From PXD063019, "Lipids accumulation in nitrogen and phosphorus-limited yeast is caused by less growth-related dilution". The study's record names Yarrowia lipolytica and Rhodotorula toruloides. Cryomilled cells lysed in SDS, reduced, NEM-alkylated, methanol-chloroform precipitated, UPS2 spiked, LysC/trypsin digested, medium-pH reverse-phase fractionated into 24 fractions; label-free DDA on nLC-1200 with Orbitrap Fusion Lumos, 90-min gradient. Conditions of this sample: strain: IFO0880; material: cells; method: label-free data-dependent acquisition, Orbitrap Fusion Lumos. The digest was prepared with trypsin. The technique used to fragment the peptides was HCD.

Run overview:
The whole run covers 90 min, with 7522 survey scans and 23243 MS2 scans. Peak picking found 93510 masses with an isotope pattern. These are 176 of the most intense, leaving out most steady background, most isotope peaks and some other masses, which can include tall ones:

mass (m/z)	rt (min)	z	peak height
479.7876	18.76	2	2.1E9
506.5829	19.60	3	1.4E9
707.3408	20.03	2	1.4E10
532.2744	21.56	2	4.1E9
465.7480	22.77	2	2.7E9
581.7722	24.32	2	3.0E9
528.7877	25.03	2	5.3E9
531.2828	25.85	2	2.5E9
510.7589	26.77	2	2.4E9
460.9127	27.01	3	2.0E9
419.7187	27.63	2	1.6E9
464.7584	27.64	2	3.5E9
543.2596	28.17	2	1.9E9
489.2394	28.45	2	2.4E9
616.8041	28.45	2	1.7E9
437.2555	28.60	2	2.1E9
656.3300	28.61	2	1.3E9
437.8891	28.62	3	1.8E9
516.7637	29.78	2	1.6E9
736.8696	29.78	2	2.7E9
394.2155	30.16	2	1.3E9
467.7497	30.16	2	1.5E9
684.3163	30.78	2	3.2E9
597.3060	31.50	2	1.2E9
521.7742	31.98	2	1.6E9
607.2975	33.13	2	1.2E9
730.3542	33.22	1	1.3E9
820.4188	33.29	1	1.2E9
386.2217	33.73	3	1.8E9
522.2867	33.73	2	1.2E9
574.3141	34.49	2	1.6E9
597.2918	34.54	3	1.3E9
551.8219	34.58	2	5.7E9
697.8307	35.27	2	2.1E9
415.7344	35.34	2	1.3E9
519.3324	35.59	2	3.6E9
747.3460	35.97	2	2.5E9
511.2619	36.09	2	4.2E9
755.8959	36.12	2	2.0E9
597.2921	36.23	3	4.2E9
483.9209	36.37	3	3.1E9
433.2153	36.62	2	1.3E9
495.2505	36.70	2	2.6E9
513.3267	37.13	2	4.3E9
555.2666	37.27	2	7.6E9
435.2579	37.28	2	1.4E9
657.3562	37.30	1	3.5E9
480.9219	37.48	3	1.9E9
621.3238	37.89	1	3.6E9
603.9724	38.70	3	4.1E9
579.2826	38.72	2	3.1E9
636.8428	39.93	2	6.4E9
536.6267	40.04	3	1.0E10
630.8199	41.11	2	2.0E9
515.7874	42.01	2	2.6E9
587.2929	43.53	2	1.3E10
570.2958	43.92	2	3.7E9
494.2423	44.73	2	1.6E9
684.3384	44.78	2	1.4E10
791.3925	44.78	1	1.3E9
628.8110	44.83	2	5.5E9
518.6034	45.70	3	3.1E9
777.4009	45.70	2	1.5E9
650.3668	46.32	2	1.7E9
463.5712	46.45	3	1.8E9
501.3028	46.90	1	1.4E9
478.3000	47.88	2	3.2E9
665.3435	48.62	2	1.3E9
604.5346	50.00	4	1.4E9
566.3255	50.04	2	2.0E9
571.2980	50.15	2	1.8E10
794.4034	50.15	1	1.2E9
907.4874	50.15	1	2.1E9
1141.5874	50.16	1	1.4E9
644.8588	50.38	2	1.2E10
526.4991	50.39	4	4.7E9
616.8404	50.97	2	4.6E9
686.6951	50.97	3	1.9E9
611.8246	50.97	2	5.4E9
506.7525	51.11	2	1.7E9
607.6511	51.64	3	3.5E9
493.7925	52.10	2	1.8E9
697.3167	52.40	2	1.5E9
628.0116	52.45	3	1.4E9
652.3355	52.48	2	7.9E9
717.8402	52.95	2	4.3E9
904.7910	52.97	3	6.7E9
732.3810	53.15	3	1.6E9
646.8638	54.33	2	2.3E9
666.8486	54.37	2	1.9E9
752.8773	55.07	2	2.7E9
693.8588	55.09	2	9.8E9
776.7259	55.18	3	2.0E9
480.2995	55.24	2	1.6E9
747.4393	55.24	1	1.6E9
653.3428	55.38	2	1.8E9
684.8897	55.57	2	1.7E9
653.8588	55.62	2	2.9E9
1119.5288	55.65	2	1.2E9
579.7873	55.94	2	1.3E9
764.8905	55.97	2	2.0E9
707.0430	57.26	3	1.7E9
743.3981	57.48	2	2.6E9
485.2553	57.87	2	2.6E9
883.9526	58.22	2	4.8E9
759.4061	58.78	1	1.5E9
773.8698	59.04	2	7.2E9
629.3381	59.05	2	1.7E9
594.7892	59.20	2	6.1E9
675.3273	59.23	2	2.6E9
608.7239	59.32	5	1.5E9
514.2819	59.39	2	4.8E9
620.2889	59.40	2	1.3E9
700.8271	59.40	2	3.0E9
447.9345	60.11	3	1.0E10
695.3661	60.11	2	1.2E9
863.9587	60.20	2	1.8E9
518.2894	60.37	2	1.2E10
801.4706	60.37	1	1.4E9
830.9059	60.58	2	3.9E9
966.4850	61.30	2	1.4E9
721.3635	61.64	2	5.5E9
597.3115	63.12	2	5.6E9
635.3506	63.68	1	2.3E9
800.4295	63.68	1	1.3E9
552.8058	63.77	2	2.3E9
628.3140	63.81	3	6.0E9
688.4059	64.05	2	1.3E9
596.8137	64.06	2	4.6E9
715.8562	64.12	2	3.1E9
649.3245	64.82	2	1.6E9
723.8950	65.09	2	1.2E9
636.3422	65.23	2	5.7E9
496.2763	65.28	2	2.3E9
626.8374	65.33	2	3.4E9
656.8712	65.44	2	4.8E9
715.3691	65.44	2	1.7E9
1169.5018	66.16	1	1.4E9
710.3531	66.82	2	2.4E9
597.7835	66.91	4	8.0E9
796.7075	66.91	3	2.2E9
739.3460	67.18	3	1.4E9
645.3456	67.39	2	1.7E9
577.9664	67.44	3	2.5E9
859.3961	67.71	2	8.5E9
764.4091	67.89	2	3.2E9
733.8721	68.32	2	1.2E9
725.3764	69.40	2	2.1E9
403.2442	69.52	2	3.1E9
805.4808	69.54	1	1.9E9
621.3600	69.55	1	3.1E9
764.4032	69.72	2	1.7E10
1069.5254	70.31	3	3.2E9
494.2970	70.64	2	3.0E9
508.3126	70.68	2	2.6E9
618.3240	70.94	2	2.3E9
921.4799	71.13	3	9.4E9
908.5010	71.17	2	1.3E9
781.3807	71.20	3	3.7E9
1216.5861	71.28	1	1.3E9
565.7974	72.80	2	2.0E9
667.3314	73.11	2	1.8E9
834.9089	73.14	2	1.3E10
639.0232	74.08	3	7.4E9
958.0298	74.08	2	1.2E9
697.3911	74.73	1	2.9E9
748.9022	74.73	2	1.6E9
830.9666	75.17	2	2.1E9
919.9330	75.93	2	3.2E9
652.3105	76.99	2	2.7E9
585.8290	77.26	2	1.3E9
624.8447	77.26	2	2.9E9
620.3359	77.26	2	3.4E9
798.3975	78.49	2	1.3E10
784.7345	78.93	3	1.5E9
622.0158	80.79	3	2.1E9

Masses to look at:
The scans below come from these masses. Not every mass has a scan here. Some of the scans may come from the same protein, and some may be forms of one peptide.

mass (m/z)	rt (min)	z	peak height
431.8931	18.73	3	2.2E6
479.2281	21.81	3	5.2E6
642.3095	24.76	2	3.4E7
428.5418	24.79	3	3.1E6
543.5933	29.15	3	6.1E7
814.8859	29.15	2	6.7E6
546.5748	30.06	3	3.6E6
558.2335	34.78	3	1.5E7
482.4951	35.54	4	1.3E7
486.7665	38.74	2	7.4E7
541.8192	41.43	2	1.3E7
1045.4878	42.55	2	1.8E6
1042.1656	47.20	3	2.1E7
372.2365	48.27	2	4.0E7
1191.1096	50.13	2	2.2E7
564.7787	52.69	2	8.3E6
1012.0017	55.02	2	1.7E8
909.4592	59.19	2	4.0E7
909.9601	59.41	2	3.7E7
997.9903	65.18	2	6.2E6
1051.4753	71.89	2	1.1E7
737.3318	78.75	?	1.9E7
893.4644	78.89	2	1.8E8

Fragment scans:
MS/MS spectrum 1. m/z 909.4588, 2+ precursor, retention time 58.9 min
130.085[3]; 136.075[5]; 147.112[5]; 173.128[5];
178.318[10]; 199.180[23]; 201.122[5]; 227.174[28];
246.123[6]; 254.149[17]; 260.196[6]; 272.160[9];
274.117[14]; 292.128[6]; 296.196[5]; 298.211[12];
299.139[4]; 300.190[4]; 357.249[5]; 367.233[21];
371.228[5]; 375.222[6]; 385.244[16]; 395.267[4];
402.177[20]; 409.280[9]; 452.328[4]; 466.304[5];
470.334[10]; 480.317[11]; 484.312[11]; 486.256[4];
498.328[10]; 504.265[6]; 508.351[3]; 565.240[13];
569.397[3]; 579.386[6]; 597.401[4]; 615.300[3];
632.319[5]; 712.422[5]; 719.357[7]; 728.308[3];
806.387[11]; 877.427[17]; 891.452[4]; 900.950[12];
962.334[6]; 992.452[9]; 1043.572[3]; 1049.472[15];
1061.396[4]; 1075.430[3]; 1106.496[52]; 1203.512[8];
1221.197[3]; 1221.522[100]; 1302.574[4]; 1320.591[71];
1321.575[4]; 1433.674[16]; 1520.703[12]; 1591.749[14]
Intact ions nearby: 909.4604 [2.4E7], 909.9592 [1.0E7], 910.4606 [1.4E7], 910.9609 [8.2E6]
ID: LLASLVDGGDASSQEDIK
Posterior probability: 99%
Matched peaks:
y1-NH3 130.085
y1 147.112
internal-SL-CO 173.128
a2 199.180
internal-SL 201.122
b2 227.174
internal-LAS-H2O 254.149
y2 260.196
internal-LAS 272.160
b3 298.211
internal-SLV 300.190
a4 357.249
b4-H2O 367.233
internal-ASLV 371.228
y3 375.222
b4 385.244
a5 470.334
b5-H2O 480.317
y4-H2O 486.256
b5 498.328
y4 504.265
a6 569.397
b6-H2O 579.386
b6 597.401
y5-NH3 615.300
y5 632.319
b7 712.422
y6 719.357
y7 806.387
y8 877.427
p-NH3 2+ 900.950
y9 992.452
y10 1049.472
y11 1106.496
y12-H2O 1203.512
y12 1221.522
y13-H2O 1302.574
y13 1320.591
y14 1433.674
y15 1520.703
y16 1591.749

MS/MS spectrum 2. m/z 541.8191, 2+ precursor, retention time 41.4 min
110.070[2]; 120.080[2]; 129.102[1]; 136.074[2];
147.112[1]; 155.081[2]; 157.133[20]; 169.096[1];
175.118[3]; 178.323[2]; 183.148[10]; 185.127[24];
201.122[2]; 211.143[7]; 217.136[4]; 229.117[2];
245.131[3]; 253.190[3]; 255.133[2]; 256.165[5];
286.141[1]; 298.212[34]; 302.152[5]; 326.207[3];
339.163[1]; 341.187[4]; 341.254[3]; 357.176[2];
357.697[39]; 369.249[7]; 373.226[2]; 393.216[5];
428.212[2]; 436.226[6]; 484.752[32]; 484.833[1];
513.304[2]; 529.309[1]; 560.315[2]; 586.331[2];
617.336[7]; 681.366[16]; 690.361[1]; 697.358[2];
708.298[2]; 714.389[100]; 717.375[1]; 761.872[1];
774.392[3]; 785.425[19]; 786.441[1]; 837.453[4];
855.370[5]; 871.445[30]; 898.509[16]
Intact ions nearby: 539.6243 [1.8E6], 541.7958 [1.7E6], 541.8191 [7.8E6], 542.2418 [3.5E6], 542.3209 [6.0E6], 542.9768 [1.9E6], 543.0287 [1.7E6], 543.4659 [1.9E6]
ID: AILAPGGSIQR
Posterior probability: 99%
Matched peaks:
internal-PG 155.081
a2 157.133
internal-AP 169.096
y1 175.118
b2 185.127
internal-SI 201.122
b3 298.212
a4 341.254
y7 2+ 357.697
b4 369.249
y8 2+ 393.216
y5 560.315
y6 617.336
y7-NH3 697.358
y7 714.389
y8 785.425
y9 898.509

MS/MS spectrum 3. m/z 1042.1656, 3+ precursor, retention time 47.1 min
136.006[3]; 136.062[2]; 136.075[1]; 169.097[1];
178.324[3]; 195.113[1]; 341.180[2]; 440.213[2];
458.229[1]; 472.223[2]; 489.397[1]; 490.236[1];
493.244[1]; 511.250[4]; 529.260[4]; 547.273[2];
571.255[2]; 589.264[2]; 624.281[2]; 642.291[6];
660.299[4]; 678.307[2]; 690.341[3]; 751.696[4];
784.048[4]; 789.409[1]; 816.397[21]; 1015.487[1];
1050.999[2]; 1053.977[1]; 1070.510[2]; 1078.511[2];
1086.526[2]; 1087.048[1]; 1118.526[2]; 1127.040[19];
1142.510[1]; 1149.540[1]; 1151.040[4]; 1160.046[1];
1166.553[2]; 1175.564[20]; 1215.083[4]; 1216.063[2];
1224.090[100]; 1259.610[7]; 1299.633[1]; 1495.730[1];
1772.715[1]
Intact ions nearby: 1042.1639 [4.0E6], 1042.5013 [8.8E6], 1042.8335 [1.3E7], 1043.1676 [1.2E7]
ID: MSTSSLAPPPPNSSSTSPVSAASGHVSNAAAEK
Posterior probability: 90%
Matched peaks:
internal-AP 169.097
internal-PP 195.113
b6-H2O 589.264
b7-H2O 660.299
b7 678.307
y7 690.341
y8 789.409
y11 1070.510
y23 2+ 1078.511
y24-NH3 2+ 1118.526
y24 2+ 1127.040
y25-H2O 2+ 1166.553
y25 2+ 1175.564
y26-H2O 2+ 1215.083
y26 2+ 1224.090
y27 2+ 1259.610
y14 1299.633

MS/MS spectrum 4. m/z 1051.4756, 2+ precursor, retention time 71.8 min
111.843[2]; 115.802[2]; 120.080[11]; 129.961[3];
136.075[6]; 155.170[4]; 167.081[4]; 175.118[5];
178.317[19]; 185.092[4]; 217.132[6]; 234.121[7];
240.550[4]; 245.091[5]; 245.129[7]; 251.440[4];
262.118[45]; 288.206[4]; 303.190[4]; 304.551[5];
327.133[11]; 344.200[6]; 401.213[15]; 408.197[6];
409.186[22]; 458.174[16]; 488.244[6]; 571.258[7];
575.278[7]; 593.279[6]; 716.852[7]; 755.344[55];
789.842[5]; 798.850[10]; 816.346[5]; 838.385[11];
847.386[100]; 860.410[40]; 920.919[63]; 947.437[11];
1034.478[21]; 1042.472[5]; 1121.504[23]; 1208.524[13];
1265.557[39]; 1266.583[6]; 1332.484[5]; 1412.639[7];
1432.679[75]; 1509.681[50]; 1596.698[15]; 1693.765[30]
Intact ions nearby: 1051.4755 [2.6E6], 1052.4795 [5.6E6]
ID: FNFPSPFGSSSSPSTSSPER
Posterior probability: 99%
Matched peaks:
F immonium 120.080
internal-PS-H2O 167.081
y1 175.118
internal-PS 185.092
internal-FP-CO 217.132
a2 234.121
b2-NH3 245.091
internal-FP 245.129
b2 262.118
y3 401.213
b3 409.186
y4 488.244
y5 575.278
y15 2+ 755.344
y16 2+ 798.850
y17-H2O 2+ 838.385
y17 2+ 847.386
y8 860.410
y18 2+ 920.919
y9 947.437
y10 1034.478
p-H2O 2+ 1042.472
y11 1121.504
y12 1208.524
y13 1265.557
y14 1412.639
y15 1509.681
y16 1596.698
y17 1693.765

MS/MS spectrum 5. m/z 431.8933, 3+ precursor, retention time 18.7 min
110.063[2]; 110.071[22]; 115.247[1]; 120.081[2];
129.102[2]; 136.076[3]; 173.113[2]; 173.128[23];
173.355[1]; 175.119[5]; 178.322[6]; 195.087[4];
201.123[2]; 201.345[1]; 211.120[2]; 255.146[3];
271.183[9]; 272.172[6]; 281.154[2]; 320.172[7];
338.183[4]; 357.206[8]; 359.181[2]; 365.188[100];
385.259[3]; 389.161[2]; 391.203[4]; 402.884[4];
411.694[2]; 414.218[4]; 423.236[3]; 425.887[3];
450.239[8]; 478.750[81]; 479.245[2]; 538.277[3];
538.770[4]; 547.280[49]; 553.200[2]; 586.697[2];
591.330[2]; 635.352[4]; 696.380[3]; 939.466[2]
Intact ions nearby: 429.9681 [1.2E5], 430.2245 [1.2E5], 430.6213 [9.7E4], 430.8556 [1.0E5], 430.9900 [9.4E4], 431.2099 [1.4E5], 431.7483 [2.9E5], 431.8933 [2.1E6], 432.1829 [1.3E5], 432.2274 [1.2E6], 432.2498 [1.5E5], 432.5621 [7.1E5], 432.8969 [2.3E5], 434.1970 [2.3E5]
ID: SLHGGEGDRLPR
Posterior probability: 99%
Matched peaks:
H immonium 110.071
a2 173.128
y1 175.119
internal-HG 195.087
b2 201.123
y2-NH3 255.146
y4 2+ 271.183
y2 272.172
b3-H2O 320.172
b3 338.183
y6 2+ 357.206
y10 3+ 365.188
y3 385.259
y11 3+ 402.884
p-H2O 3+ 425.887
y8 2+ 450.239
y9 2+ 478.750
y10-H2O 2+ 538.277
y10-NH3 2+ 538.770
y10 2+ 547.280
y6-NH3 696.380
y9-NH3 939.466

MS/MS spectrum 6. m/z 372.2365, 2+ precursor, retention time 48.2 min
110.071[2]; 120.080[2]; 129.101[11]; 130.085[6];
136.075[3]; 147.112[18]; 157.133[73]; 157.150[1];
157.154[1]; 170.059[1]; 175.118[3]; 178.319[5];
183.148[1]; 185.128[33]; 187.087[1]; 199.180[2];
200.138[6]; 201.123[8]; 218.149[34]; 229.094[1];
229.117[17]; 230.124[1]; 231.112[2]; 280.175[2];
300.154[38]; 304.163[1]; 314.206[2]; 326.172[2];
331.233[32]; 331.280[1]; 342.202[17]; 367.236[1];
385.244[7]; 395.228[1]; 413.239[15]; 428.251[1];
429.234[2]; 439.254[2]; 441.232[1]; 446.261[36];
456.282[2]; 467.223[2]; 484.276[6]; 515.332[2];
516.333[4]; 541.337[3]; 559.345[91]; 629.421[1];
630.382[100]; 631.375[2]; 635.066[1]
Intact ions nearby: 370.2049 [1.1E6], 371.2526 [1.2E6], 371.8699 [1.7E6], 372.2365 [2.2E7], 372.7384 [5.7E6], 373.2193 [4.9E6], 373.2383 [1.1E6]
ID: LAIDLAK
Posterior probability: 50%
Runners-up: LALDIAK 50%
Matched peaks, assuming the first:
y1-H2O 129.101
y1-NH3 130.085
y1 147.112
a2 157.133
b2 185.128
y2-H2O 200.138
y2-NH3 201.123
y2 218.149
internal-ID 229.117
y5 2+ 280.175
internal-AID 300.154
y3-NH3 314.206
y3 331.233
internal-IDL 342.202
a4 385.244
b4-H2O 395.228
b4 413.239
y4-H2O 428.251
y4-NH3 429.234
y4 446.261
y5-H2O 541.337
y5 559.345
y6 630.382

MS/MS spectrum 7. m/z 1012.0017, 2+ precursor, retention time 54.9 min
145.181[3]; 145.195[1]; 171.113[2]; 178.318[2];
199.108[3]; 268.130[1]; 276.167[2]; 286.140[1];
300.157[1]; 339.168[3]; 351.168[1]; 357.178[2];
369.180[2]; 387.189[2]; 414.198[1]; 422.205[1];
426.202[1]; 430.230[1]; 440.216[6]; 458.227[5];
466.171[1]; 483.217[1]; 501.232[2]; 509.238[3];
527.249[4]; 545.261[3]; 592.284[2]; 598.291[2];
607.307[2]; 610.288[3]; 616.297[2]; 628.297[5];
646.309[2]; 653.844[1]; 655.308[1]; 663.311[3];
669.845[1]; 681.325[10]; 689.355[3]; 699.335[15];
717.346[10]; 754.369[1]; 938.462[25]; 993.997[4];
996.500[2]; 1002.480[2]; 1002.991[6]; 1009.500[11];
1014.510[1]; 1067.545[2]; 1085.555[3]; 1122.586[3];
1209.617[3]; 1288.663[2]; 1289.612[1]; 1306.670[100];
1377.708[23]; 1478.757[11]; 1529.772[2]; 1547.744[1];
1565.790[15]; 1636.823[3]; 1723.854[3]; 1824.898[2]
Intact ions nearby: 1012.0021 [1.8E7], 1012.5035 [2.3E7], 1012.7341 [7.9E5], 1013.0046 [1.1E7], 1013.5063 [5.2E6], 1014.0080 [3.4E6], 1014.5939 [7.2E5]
ID: TPTSASTAPSLAPSFTTETR
Posterior probability: 99%
Matched peaks:
a2 171.113
b2 199.108
internal-PTS-H2O 268.130
y2 276.167
internal-PTS 286.140
b3 300.157
internal-PTSA 357.178
b4-H2O 369.180
b4 387.189
a5 430.230
b5-H2O 440.216
b5 458.227
b6-H2O 527.249
b6 545.261
y5 607.307
b7-H2O 628.297
b7 646.309
y12 2+ 653.844
y13 2+ 689.355
b8-H2O 699.335
b8 717.346
y6 754.369
y8 938.462
b11-H2O 996.500
p-H2O 2+ 1002.991
y9 1009.500
b11 1014.510
b12-H2O 1067.545
b12 1085.555
y10 1122.586
y11 1209.617
y12-H2O 1288.663
y12 1306.670
y13 1377.708
y14 1478.757
y15 1565.790
y16 1636.823
y17 1723.854
y18 1824.898

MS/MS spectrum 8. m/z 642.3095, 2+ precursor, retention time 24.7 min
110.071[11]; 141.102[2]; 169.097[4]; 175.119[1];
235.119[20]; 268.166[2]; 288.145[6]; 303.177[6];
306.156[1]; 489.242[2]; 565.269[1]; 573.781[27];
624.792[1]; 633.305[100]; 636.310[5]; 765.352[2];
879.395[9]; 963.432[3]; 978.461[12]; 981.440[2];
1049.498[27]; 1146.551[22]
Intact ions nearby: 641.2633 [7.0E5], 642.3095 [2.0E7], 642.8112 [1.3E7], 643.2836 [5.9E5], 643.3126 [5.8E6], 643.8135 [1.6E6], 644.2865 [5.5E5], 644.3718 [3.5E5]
ID: HPAVNEFGEQR
Posterior probability: 99%
Matched peaks:
H immonium 110.071
internal-PA-CO 141.102
internal-PA 169.097
y1 175.119
b2 235.119
internal-PAV 268.166
b3-H2O 288.145
y2 303.177
b3 306.156
y4 489.242
y10-NH3 2+ 565.269
y10 2+ 573.781
p-H2O 2+ 633.305
y5 636.310
y6 765.352
y7 879.395
b9-H2O 963.432
y8 978.461
b9 981.440
y9 1049.498
y10 1146.551

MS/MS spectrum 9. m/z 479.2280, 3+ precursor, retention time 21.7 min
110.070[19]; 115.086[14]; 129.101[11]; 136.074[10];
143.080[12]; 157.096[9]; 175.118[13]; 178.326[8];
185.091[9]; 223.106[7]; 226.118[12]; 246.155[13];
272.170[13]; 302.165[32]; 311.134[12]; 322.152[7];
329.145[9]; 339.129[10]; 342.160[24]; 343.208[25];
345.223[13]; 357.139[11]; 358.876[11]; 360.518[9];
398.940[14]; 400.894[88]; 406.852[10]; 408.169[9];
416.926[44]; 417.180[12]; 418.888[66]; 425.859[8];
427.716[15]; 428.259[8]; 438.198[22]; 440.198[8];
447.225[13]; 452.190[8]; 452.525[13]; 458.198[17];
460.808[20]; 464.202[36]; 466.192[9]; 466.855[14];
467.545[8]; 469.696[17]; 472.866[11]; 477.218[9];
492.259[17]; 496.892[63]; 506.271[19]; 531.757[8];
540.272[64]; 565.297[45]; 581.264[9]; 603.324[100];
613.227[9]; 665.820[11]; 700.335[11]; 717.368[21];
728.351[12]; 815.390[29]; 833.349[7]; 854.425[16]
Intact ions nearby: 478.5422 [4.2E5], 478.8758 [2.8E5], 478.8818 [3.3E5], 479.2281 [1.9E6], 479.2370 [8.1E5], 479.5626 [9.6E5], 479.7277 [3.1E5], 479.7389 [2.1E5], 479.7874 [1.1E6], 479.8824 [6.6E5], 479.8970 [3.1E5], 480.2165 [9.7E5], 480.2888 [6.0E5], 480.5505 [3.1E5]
ID: unassigned

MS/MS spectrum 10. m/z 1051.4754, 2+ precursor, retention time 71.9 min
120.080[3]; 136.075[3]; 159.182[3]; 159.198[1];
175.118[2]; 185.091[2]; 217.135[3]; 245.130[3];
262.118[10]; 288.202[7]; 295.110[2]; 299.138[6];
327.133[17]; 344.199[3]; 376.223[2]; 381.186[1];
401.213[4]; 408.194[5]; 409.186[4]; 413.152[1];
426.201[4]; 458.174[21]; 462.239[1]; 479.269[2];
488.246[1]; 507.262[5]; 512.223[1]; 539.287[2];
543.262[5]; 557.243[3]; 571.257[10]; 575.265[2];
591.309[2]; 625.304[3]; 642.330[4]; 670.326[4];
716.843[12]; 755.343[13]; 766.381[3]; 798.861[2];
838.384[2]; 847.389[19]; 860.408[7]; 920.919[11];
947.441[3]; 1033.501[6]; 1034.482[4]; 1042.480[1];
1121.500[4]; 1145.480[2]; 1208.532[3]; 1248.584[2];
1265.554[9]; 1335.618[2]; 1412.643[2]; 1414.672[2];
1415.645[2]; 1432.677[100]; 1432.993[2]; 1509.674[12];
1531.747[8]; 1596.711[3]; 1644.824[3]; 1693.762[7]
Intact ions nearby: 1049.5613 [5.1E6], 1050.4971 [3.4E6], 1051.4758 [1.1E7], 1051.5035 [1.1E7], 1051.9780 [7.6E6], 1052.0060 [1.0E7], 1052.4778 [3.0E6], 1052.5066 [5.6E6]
Same precursor as scan 4 and at about the same time. The peaks in common include that scan's y14, y15, y15 2+, y16, y16 2+, y17, y17 2+ and y18 2+.
ID: FNFPSPFGSSSSPSTSSPER
Posterior probability: 99%
Matched peaks:
F immonium 120.080
y1 175.118
b2 262.118
a3 381.186
y3 401.213
b3 409.186
y4 488.246
b5-H2O 575.265
y15 2+ 755.343
y16 2+ 798.861
y17-H2O 2+ 838.384
y17 2+ 847.389
y8 860.408
y18 2+ 920.919
y9 947.441
y10 1034.482
p-H2O 2+ 1042.480
y11 1121.500
y12 1208.532
y13 1265.554
y14 1412.643
y15 1509.674
y16 1596.711
y17 1693.762

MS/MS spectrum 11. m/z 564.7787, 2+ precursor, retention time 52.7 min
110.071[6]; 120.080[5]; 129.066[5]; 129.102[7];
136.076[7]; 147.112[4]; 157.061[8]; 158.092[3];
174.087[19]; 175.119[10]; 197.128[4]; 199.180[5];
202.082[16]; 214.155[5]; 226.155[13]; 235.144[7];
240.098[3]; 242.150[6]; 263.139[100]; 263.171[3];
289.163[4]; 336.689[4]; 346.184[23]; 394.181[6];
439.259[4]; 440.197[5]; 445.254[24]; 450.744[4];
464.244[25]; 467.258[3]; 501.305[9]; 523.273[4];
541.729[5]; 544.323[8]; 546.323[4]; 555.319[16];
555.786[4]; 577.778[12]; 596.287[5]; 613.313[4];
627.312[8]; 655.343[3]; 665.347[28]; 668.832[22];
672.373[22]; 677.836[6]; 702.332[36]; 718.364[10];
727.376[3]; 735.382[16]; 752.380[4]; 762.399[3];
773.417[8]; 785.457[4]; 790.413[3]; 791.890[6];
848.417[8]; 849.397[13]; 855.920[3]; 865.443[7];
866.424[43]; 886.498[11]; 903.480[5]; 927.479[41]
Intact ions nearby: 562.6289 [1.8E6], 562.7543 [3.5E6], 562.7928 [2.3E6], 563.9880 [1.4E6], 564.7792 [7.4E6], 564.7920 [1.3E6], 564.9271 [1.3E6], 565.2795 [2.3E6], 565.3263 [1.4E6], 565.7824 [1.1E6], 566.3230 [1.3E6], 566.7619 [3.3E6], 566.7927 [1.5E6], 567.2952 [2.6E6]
ID: NSPKPPNMPF
Posterior probability: 60%
Matched peaks:
F immonium 120.080
a2 174.087
b2 202.082
internal-PK 226.155
y2 263.139
y3 394.181
internal-PPNM 440.197
y8 2+ 464.244
internal-PKPPNM 665.347
y6 702.332
b7 735.382
b8-H2O 848.417
b8-NH3 849.397
b8 866.424
y8 927.479

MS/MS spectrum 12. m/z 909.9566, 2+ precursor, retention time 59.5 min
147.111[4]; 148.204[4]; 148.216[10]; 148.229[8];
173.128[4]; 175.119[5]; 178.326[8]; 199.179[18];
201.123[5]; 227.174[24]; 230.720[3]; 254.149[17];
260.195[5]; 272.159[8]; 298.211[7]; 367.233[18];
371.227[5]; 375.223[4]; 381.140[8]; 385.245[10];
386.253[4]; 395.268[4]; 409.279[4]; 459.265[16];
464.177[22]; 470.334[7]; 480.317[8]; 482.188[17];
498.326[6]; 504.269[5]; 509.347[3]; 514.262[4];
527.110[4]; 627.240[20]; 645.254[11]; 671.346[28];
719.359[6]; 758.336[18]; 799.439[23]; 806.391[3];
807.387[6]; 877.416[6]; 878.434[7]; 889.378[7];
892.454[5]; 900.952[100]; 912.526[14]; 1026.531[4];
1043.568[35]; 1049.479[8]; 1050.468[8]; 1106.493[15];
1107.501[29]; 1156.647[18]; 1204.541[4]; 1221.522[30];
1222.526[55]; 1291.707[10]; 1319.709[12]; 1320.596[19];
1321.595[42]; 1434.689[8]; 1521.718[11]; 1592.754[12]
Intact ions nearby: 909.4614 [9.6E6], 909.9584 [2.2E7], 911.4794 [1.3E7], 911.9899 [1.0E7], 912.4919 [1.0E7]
ID: LLASLVDGGDASSQEDIK via the M+1 peak
Posterior probability: 99%
Matched peaks:
y1 147.111
a2 199.179
b2 227.174
internal-LAS-H2O 254.149
y2 260.195
internal-LAS 272.159
b3 298.211
b4-H2O 367.233
internal-ASLV 371.227
y3 375.223
b4 385.245
a5 470.334
b5-H2O 480.317
b5 498.326
y4 504.269
y6 719.359
y7 806.391
y7 isotope 807.387
y8 877.416
p-NH3 2+ 900.952
y10 1049.479
y11 1106.493
y11 isotope 1107.501
y12 1221.522
y12 isotope 1222.526
y13 1320.596
y13 isotope 1321.595

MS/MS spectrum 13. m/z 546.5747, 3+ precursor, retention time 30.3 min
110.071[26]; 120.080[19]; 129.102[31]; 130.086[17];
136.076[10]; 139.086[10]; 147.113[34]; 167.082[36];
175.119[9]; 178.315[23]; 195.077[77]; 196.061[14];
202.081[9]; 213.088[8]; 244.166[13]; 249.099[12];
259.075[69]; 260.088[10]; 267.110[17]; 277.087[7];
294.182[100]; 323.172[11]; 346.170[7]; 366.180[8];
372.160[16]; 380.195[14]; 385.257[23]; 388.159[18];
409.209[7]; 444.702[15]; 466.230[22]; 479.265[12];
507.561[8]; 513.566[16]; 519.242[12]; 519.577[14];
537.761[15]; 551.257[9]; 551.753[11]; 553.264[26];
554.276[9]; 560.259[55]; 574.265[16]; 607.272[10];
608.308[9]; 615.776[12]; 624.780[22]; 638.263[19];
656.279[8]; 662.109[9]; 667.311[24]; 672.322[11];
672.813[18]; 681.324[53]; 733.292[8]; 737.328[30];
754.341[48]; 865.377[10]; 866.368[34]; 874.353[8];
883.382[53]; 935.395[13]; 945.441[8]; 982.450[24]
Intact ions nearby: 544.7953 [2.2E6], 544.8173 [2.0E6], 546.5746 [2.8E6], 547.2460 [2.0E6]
ID: EM[Oxidation]LEHVESNSGDFK
Posterior probability: 99%
Matched peaks:
H immonium 110.071
F immonium 120.080
y1-H2O 129.102
y1-NH3 130.086
y1 147.113
internal-SN 202.081
b2-CH4SO 213.088
internal-EH-H2O 249.099
b2-H2O 259.075
internal-SGD 260.088
internal-EH 267.110
b2 277.087
y2 294.182
internal-EHV 366.180
b3-H2O 372.160
internal-LEH 380.195
y3 409.209
y4 466.230
internal-LEHV 479.265
y10-H2O 2+ 551.257
y10-NH3 2+ 551.753
y5 553.264
y10 2+ 560.259
y11-H2O 2+ 615.776
y11 2+ 624.780
b5-H2O 638.263
b5 656.279
y6 667.311
y12-H2O 2+ 672.322
y12-NH3 2+ 672.813
y12 2+ 681.324
b6-H2O 737.328
y7 754.341
y8-H2O 865.377
b7-H2O 866.368
y8 883.382
y9 982.450

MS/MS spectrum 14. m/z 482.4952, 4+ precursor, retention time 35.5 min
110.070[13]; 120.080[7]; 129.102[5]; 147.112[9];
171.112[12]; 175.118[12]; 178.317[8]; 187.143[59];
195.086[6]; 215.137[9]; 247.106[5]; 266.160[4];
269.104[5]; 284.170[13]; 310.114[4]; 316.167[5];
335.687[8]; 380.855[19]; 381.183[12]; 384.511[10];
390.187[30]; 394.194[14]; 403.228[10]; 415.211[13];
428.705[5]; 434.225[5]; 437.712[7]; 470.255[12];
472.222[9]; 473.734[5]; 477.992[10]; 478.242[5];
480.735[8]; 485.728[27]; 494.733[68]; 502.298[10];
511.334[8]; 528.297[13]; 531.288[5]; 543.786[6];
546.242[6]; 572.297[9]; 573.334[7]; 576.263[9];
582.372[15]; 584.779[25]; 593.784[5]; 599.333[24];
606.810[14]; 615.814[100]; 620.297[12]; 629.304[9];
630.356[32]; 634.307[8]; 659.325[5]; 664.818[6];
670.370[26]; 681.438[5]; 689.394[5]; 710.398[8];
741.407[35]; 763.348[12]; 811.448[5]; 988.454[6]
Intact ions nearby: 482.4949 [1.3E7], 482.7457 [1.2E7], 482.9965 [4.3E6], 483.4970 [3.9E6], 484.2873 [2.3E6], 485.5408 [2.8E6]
ID: GHDVHIQSNPTAAALMHK
Posterior probability: 99%
Matched peaks:
H immonium 110.070
y1-H2O 129.102
y1 147.112
b2 195.086
y2-H2O 266.160
internal-MH 269.104
y2 284.170
b3 310.114
internal-ALM 316.167
y6 2+ 335.687
b7 2+ 394.194
y3 415.211
b8-H2O 2+ 428.705
b8 2+ 437.712
y9 2+ 470.255
p-H2O 4+ 477.992
p-NH3 4+ 478.242
b9-H2O 2+ 485.728
b9 2+ 494.733
y4 528.297
b5 546.242
b11-H2O 2+ 584.779
b11 2+ 593.784
y5 599.333
b12-H2O 2+ 620.297
b12 2+ 629.304
b6 659.325
b13 2+ 664.818
y6 670.370
y7 741.407
b9 988.454

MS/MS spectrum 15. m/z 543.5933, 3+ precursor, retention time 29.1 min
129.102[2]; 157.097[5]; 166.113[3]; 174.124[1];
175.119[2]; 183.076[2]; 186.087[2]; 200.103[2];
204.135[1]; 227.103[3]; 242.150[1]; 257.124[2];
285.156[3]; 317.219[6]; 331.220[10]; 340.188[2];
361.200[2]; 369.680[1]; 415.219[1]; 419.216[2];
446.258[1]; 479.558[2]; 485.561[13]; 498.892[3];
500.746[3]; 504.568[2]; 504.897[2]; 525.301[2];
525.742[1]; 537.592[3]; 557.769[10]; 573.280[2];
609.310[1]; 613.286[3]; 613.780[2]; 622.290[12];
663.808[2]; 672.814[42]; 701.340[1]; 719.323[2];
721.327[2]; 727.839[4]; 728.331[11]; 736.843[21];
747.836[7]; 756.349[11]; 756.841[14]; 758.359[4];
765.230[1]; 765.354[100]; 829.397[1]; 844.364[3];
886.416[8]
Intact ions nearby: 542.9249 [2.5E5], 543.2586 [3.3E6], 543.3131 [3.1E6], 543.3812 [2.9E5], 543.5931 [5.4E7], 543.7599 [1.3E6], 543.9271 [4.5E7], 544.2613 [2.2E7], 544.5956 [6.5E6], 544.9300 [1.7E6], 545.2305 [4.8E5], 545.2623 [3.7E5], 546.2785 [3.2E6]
ID: VGQTENYVEYDRR
Posterior probability: 99%
Matched peaks:
a2 129.102
b2 157.097
y2 2+ 166.113
y1 175.119
internal-GQ 186.087
b3 285.156
y2 331.220
y5 2+ 369.680
y6 2+ 419.216
y7 2+ 500.746
p-H2O 3+ 537.592
y8 2+ 557.769
y4 609.310
y9-H2O 2+ 613.286
y9-NH3 2+ 613.780
y9 2+ 622.290
y10-H2O 2+ 663.808
y10 2+ 672.814
b12-NH3 2+ 719.323
y5-NH3 721.327
b12 2+ 727.839
y11-NH3 2+ 728.331
y11 2+ 736.843
y12-H2O 2+ 756.349
y12-NH3 2+ 756.841
y12 2+ 765.354
Probably mixed in: AQGAGGAPDWR (2+), giving b2 200.103, b3 257.124, y2 361.200, y4 573.280, y6 701.340, y7 758.359, y8 829.397, y9 886.416

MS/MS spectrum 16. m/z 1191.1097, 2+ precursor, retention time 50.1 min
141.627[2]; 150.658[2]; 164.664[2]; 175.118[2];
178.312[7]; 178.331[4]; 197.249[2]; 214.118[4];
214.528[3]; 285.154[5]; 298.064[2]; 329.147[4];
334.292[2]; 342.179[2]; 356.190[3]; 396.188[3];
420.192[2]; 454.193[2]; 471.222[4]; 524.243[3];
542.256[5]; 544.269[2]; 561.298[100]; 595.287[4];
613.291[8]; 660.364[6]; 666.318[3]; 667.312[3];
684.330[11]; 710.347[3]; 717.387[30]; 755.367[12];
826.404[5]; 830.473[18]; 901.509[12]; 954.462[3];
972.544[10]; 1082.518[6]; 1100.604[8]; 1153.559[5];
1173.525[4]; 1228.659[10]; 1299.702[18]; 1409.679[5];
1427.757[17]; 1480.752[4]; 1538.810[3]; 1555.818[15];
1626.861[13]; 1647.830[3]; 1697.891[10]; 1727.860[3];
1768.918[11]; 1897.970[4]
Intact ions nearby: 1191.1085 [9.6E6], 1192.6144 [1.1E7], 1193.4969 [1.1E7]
ID: AAAAAQEAAAQQAQQAALGVPSTTR
Posterior probability: 99%
Matched peaks:
y1 175.118
b3 214.118
b4 285.154
internal-AQE 329.147
internal-AAAQ 342.179
b5 356.190
y5-NH3 544.269
y5 561.298
b7-H2O 595.287
b7 613.291
y6 660.364
b8-H2O 666.318
b8 684.330
y7 717.387
b9 755.367
b10 826.404
y8 830.473
y9 901.509
b11 954.462
y10 972.544
b12 1082.518
y11 1100.604
b13 1153.559
y12 1228.659
y13 1299.702
b15 1409.679
y14 1427.757
y15 1555.818
y16 1626.861
y17 1697.891
y18 1768.918
y19 1897.970

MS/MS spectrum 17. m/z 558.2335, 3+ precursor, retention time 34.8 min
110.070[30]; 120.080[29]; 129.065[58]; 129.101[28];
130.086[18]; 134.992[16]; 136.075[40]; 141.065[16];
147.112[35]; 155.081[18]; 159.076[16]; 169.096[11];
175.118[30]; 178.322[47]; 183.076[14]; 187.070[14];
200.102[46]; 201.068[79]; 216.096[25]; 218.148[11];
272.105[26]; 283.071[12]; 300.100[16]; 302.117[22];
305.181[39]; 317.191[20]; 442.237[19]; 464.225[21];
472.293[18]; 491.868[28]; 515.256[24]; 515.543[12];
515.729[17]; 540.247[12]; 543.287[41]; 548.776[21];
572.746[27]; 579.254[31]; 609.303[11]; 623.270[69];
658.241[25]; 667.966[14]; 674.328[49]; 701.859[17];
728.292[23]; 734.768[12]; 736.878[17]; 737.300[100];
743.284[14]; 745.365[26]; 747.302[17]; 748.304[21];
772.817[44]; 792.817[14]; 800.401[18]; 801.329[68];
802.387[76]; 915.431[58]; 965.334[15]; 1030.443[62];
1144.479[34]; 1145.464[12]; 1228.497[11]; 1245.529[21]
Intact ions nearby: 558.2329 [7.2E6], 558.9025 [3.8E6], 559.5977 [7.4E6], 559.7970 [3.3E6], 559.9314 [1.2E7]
ID: AGAC[Nethylmaleimide]TNC[Nethylmaleimide]GAMTHSAK
Posterior probability: 99%
Matched peaks:
H immonium 110.070
b2 129.065
y1-H2O 129.101
y1-NH3 130.086
internal-SA-H2O 141.065
y1 147.112
internal-SA 159.076
b3 200.102
internal-TN 216.096
y2 218.148
internal-AC[Nethylmaleimide]-CO 272.105
internal-AC[Nethylmaleimide] 300.100
y3 305.181
y4 442.237
y12 3+ 491.868
y13 3+ 515.543
y9 2+ 515.729
y5 543.287
y10 2+ 572.746
y11 2+ 623.270
y6 674.328
y12-H2O 2+ 728.292
y12 2+ 737.300
y7 745.365
y13 2+ 772.817
y14-NH3 2+ 792.817
y14 2+ 801.329
y8 802.387
y9 1030.443
y10 1144.479
y11-NH3 1228.497
y11 1245.529

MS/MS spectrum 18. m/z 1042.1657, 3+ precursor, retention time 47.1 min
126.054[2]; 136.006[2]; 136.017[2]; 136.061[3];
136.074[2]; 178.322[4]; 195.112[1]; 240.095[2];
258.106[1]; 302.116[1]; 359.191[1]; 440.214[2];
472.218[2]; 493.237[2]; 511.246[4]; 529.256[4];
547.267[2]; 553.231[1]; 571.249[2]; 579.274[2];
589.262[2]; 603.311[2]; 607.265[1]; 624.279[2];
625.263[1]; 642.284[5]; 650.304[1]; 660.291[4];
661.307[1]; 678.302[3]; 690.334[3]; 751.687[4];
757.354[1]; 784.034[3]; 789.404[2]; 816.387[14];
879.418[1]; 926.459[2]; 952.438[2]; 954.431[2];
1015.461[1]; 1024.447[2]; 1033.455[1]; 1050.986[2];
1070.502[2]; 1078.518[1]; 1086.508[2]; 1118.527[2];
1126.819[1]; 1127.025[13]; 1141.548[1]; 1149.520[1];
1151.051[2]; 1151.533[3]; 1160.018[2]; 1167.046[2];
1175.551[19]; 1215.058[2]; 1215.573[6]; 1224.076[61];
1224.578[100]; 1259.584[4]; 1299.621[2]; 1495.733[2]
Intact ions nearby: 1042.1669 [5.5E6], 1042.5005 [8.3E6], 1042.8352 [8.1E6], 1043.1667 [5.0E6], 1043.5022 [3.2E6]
Same precursor as scan 3 and at about the same time. Shared peaks include that scan's y8, y11, y14, y23 2+, y24 2+, y25 2+, y26 2+ and y27 2+.
ID: MSTSSLAPPPPNSSSTSPVSAASGHVSNAAAEK
Posterior probability: 90%
Matched peaks:
internal-PP 195.112
b3-H2O 302.116
internal-SSLA 359.191
internal-PPPNS 493.237
a6 579.274
b6-H2O 589.262
y6 603.311
b6 607.265
y14 2+ 650.304
b7-H2O 660.291
b7 678.302
y7 690.334
b8-H2O 757.354
y8 789.404
y9 926.459
y11 1070.502
y23 2+ 1078.518
y24-NH3 2+ 1118.527
y24 2+ 1127.025
y12 1141.548
b25-NH3 2+ 1160.018
y25-NH3 2+ 1167.046
y25 2+ 1175.551
y26-H2O 2+ 1215.058
y26-NH3 2+ 1215.573
y26 2+ 1224.076
y26 2+ isotope 1224.578
y27 2+ 1259.584
y14 1299.621
y16 1495.733

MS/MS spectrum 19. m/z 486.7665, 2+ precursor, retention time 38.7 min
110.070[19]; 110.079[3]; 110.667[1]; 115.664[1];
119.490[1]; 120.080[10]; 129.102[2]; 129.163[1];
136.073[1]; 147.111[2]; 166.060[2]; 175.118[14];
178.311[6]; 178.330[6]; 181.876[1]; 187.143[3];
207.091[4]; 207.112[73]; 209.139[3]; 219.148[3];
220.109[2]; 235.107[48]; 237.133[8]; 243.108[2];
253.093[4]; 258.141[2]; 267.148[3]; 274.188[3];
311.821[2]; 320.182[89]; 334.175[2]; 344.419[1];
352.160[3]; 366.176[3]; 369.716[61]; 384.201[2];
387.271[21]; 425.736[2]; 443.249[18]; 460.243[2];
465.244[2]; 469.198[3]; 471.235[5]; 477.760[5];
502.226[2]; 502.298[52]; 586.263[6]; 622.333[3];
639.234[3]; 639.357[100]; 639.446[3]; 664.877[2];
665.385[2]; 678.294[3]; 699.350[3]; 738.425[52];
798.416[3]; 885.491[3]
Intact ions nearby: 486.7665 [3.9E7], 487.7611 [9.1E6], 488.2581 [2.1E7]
ID: SFVHDIVR
Posterior probability: 99%
Matched peaks:
H immonium 110.070
F immonium 120.080
y1 175.118
a2 207.112
internal-VH-CO 209.139
b2 235.107
internal-VH 237.133
internal-HD 253.093
y2 274.188
y5 2+ 320.182
b3 334.175
internal-VHD 352.160
internal-HDI 366.176
y6 2+ 369.716
internal-FVH 384.201
y3 387.271
y7 2+ 443.249
internal-VHDI 465.244
b4 471.235
p-H2O 2+ 477.760
y4 502.298
b5 586.263
y5-NH3 622.333
y5 639.357
b6 699.350
y6 738.425
b7 798.416
y7 885.491

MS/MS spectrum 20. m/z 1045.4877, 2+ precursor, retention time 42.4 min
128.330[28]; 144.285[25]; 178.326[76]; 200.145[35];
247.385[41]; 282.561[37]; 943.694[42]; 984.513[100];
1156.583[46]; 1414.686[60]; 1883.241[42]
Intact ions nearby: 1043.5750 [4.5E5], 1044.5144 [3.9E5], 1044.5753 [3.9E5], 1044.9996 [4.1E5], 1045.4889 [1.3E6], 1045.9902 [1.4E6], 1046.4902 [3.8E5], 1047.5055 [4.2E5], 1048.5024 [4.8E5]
ID: DSVM[Oxidation]QVEETAPVQADAGAQK
Posterior probability: 60%
Matched peaks:
y10 984.513
y12 1156.583
y14 1414.686

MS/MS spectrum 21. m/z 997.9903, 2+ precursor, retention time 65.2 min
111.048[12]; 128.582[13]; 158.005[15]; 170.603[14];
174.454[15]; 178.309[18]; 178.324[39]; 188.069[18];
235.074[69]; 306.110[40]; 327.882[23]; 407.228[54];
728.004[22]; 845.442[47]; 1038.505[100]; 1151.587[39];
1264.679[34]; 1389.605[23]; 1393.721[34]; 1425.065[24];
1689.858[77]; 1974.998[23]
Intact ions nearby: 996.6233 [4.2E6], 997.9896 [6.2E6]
ID: M[Oxidation]SAPAQELISNTDLTPYK
Posterior probability: 90%
Matched peaks:
b2 235.074
b3 306.110
y3 407.228
y15 2+ 845.442
y9 1038.505
y10 1151.587
y11 1264.679
y12 1393.721
y15 1689.858

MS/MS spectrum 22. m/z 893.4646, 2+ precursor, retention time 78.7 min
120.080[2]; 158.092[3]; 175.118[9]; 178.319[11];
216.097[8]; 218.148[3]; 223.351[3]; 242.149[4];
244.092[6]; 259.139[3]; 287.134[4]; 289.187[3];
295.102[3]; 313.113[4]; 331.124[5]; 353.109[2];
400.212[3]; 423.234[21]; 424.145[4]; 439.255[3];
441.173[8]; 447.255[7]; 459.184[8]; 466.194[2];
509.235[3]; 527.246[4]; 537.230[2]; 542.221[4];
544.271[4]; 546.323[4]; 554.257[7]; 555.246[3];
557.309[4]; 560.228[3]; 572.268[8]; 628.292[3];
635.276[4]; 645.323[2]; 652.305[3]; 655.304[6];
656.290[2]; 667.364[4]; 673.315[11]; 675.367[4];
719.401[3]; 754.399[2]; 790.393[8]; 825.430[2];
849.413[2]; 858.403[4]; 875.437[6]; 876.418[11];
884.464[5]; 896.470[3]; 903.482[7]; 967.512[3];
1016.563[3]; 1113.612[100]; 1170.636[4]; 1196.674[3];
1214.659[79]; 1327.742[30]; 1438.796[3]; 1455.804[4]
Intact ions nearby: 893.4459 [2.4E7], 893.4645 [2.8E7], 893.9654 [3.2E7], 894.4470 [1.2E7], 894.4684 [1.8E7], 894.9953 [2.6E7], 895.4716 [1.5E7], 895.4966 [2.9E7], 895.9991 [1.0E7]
ID: GDASQITPLLDEVSAAAK
Posterior probability: 99%
Matched peaks:
a3 216.097
y2 218.148
internal-QI 242.149
b3 244.092
internal-ASQ 287.134
y3 289.187
b4-H2O 313.113
b4 331.124
internal-PLLD 439.255
b5-H2O 441.173
y5 447.255
b5 459.184
a6 544.271
y6 546.323
b6-H2O 554.257
b6-NH3 555.246
y11 2+ 557.309
b6 572.268
a7 645.323
b7-H2O 655.304
b7-NH3 656.290
internal-PLLDEV 667.364
b7 673.315
y7 675.367
y14-H2O 2+ 719.401
y8 790.393
p-H2O 2+ 884.464
y9 903.482
y10 1016.563
y11 1113.612
y12 1214.659
y13 1327.742
y14 1455.804

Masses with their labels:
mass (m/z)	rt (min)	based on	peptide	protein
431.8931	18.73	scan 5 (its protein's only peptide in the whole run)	SLHGGEGDRLPR	RHTO0S09e00782g1_1 (A0A061B3X0) (rests on one peptide)
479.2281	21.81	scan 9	not assigned	-
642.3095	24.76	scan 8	HPAVNEFGEQR	BY PROTMAP: gi|647398251|emb|CDR41975.1| RHTO0S06e08416g2_1 [Rhodosporidium toruloides] (A0A0K3CCC4)
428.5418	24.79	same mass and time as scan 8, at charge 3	HPAVNEFGEQR	BY PROTMAP: gi|647398251|emb|CDR41975.1| RHTO0S06e08416g2_1 [Rhodosporidium toruloides] (A0A0K3CCC4)
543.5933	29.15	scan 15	VGQTENYVEYDRR	Pre-mRNA-splicing factor SLU7 (A0A2T0AEN5)
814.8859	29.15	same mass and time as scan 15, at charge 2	VGQTENYVEYDRR	Pre-mRNA-splicing factor SLU7 (A0A2T0AEN5)
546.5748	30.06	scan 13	EM[Oxidation]LEHVESNSGDFK	tRNA (guanine(26)-N(2))-dimethyltransferase (A0A0K3CQN6)
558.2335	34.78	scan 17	AGAC[Nethylmaleimide]TNC[Nethylmaleimide]GAMTHSAK	Pre-mRNA-splicing factor SLU7 (A0A2T0AEN5)
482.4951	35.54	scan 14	GHDVHIQSNPTAAALMHK	Pre-mRNA-splicing factor SLU7 (A0A2T0AEN5)
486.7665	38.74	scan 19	SFVHDIVR	tRNA (guanine(26)-N(2))-dimethyltransferase (A0A0K3CQN6)
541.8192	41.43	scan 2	AILAPGGSIQR	Nascent polypeptide-associated complex subunit alpha-like UBA domain-containing protein (A0A2T0A7P1)
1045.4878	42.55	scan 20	DSVM[Oxidation]QVEETAPVQADAGAQK (uncertain)	tRNA (guanine(26)-N(2))-dimethyltransferase (A0A0K3CQN6), if the peptide is right
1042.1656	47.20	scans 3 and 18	MSTSSLAPPPPNSSSTSPVSAASGHVSNAAAEK	BY PROTMAP: gi|647398251|emb|CDR41975.1| RHTO0S06e08416g2_1 [Rhodosporidium toruloides] (A0A0K3CCC4)
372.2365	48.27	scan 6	LAIDLAK (I or L uncertain)	BY PROTMAP: gi|647398251|emb|CDR41975.1| RHTO0S06e08416g2_1 [Rhodosporidium toruloides] (A0A0K3CCC4)
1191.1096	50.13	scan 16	AAAAAQEAAAQQAQQAALGVPSTTR	Nascent polypeptide-associated complex subunit alpha-like UBA domain-containing protein (A0A2T0A7P1)
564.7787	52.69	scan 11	NSPKPPNMPF (uncertain)	BY PROTMAP: gi|647398251|emb|CDR41975.1| RHTO0S06e08416g2_1 [Rhodosporidium toruloides] (A0A0K3CCC4), if the peptide is right
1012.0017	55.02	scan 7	TPTSASTAPSLAPSFTTETR	BY PROTMAP: gi|647398251|emb|CDR41975.1| RHTO0S06e08416g2_1 [Rhodosporidium toruloides] (A0A0K3CCC4)
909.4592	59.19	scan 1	LLASLVDGGDASSQEDIK	BY PROTMAP: gi|647398251|emb|CDR41975.1| RHTO0S06e08416g2_1 [Rhodosporidium toruloides] (A0A0K3CCC4)
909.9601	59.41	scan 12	LLASLVDGGDASSQEDIK via the M+1 peak	BY PROTMAP: gi|647398251|emb|CDR41975.1| RHTO0S06e08416g2_1 [Rhodosporidium toruloides] (A0A0K3CCC4)
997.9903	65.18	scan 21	M[Oxidation]SAPAQELISNTDLTPYK	BY PROTMAP: gi|647398251|emb|CDR41975.1| RHTO0S06e08416g2_1 [Rhodosporidium toruloides] (A0A0K3CCC4)
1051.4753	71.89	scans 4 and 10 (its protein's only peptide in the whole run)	FNFPSPFGSSSSPSTSSPER	Coenzyme Q-binding protein COQ10 START domain-containing protein (A0A0K3C428) (rests on one peptide)
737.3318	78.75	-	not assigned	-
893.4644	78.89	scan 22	GDASQITPLLDEVSAAAK	BY PROTMAP: gi|647398251|emb|CDR41975.1| RHTO0S06e08416g2_1 [Rhodosporidium toruloides] (A0A0K3CCC4)

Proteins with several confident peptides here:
- Scans 1, 3, 6, 7, 8, 12, 18, 21 and 22: 7 peptides of BY PROTMAP: gi|647398251|emb|CDR41975.1| RHTO0S06e08416g2_1 [Rhodosporidium toruloides] (FGENESH: predicted gene_3.517, A0A0K3CCC4). These scans cover residues 70-98, 226-258, 316-322, 474-493, 550-567 and 780-797 of its 1237 residues. Scan 11 may belong here too.
- Scans 2 and 16: 2 peptides of Nascent polypeptide-associated complex subunit alpha-like UBA domain-containing protein (AAT19DRAFT_15601, A0A2T0A7P1). These scans cover residues 22-46 and 65-75 of its 177 residues.
- Scans 13 and 19: 2 peptides of tRNA (guanine(26)-N(2))-dimethyltransferase (FGENESH: predicted gene_15.164, A0A0K3CQN6). These scans cover residues 482-495 and 564-571 of its 644 residues. Scan 20 may belong here too.
- Scans 14, 15 and 17: 3 peptides of Pre-mRNA-splicing factor SLU7 (AAT19DRAFT_13474, A0A2T0AEN5). These scans cover residues 98-112, 338-355 and 391-403 of its 575 residues.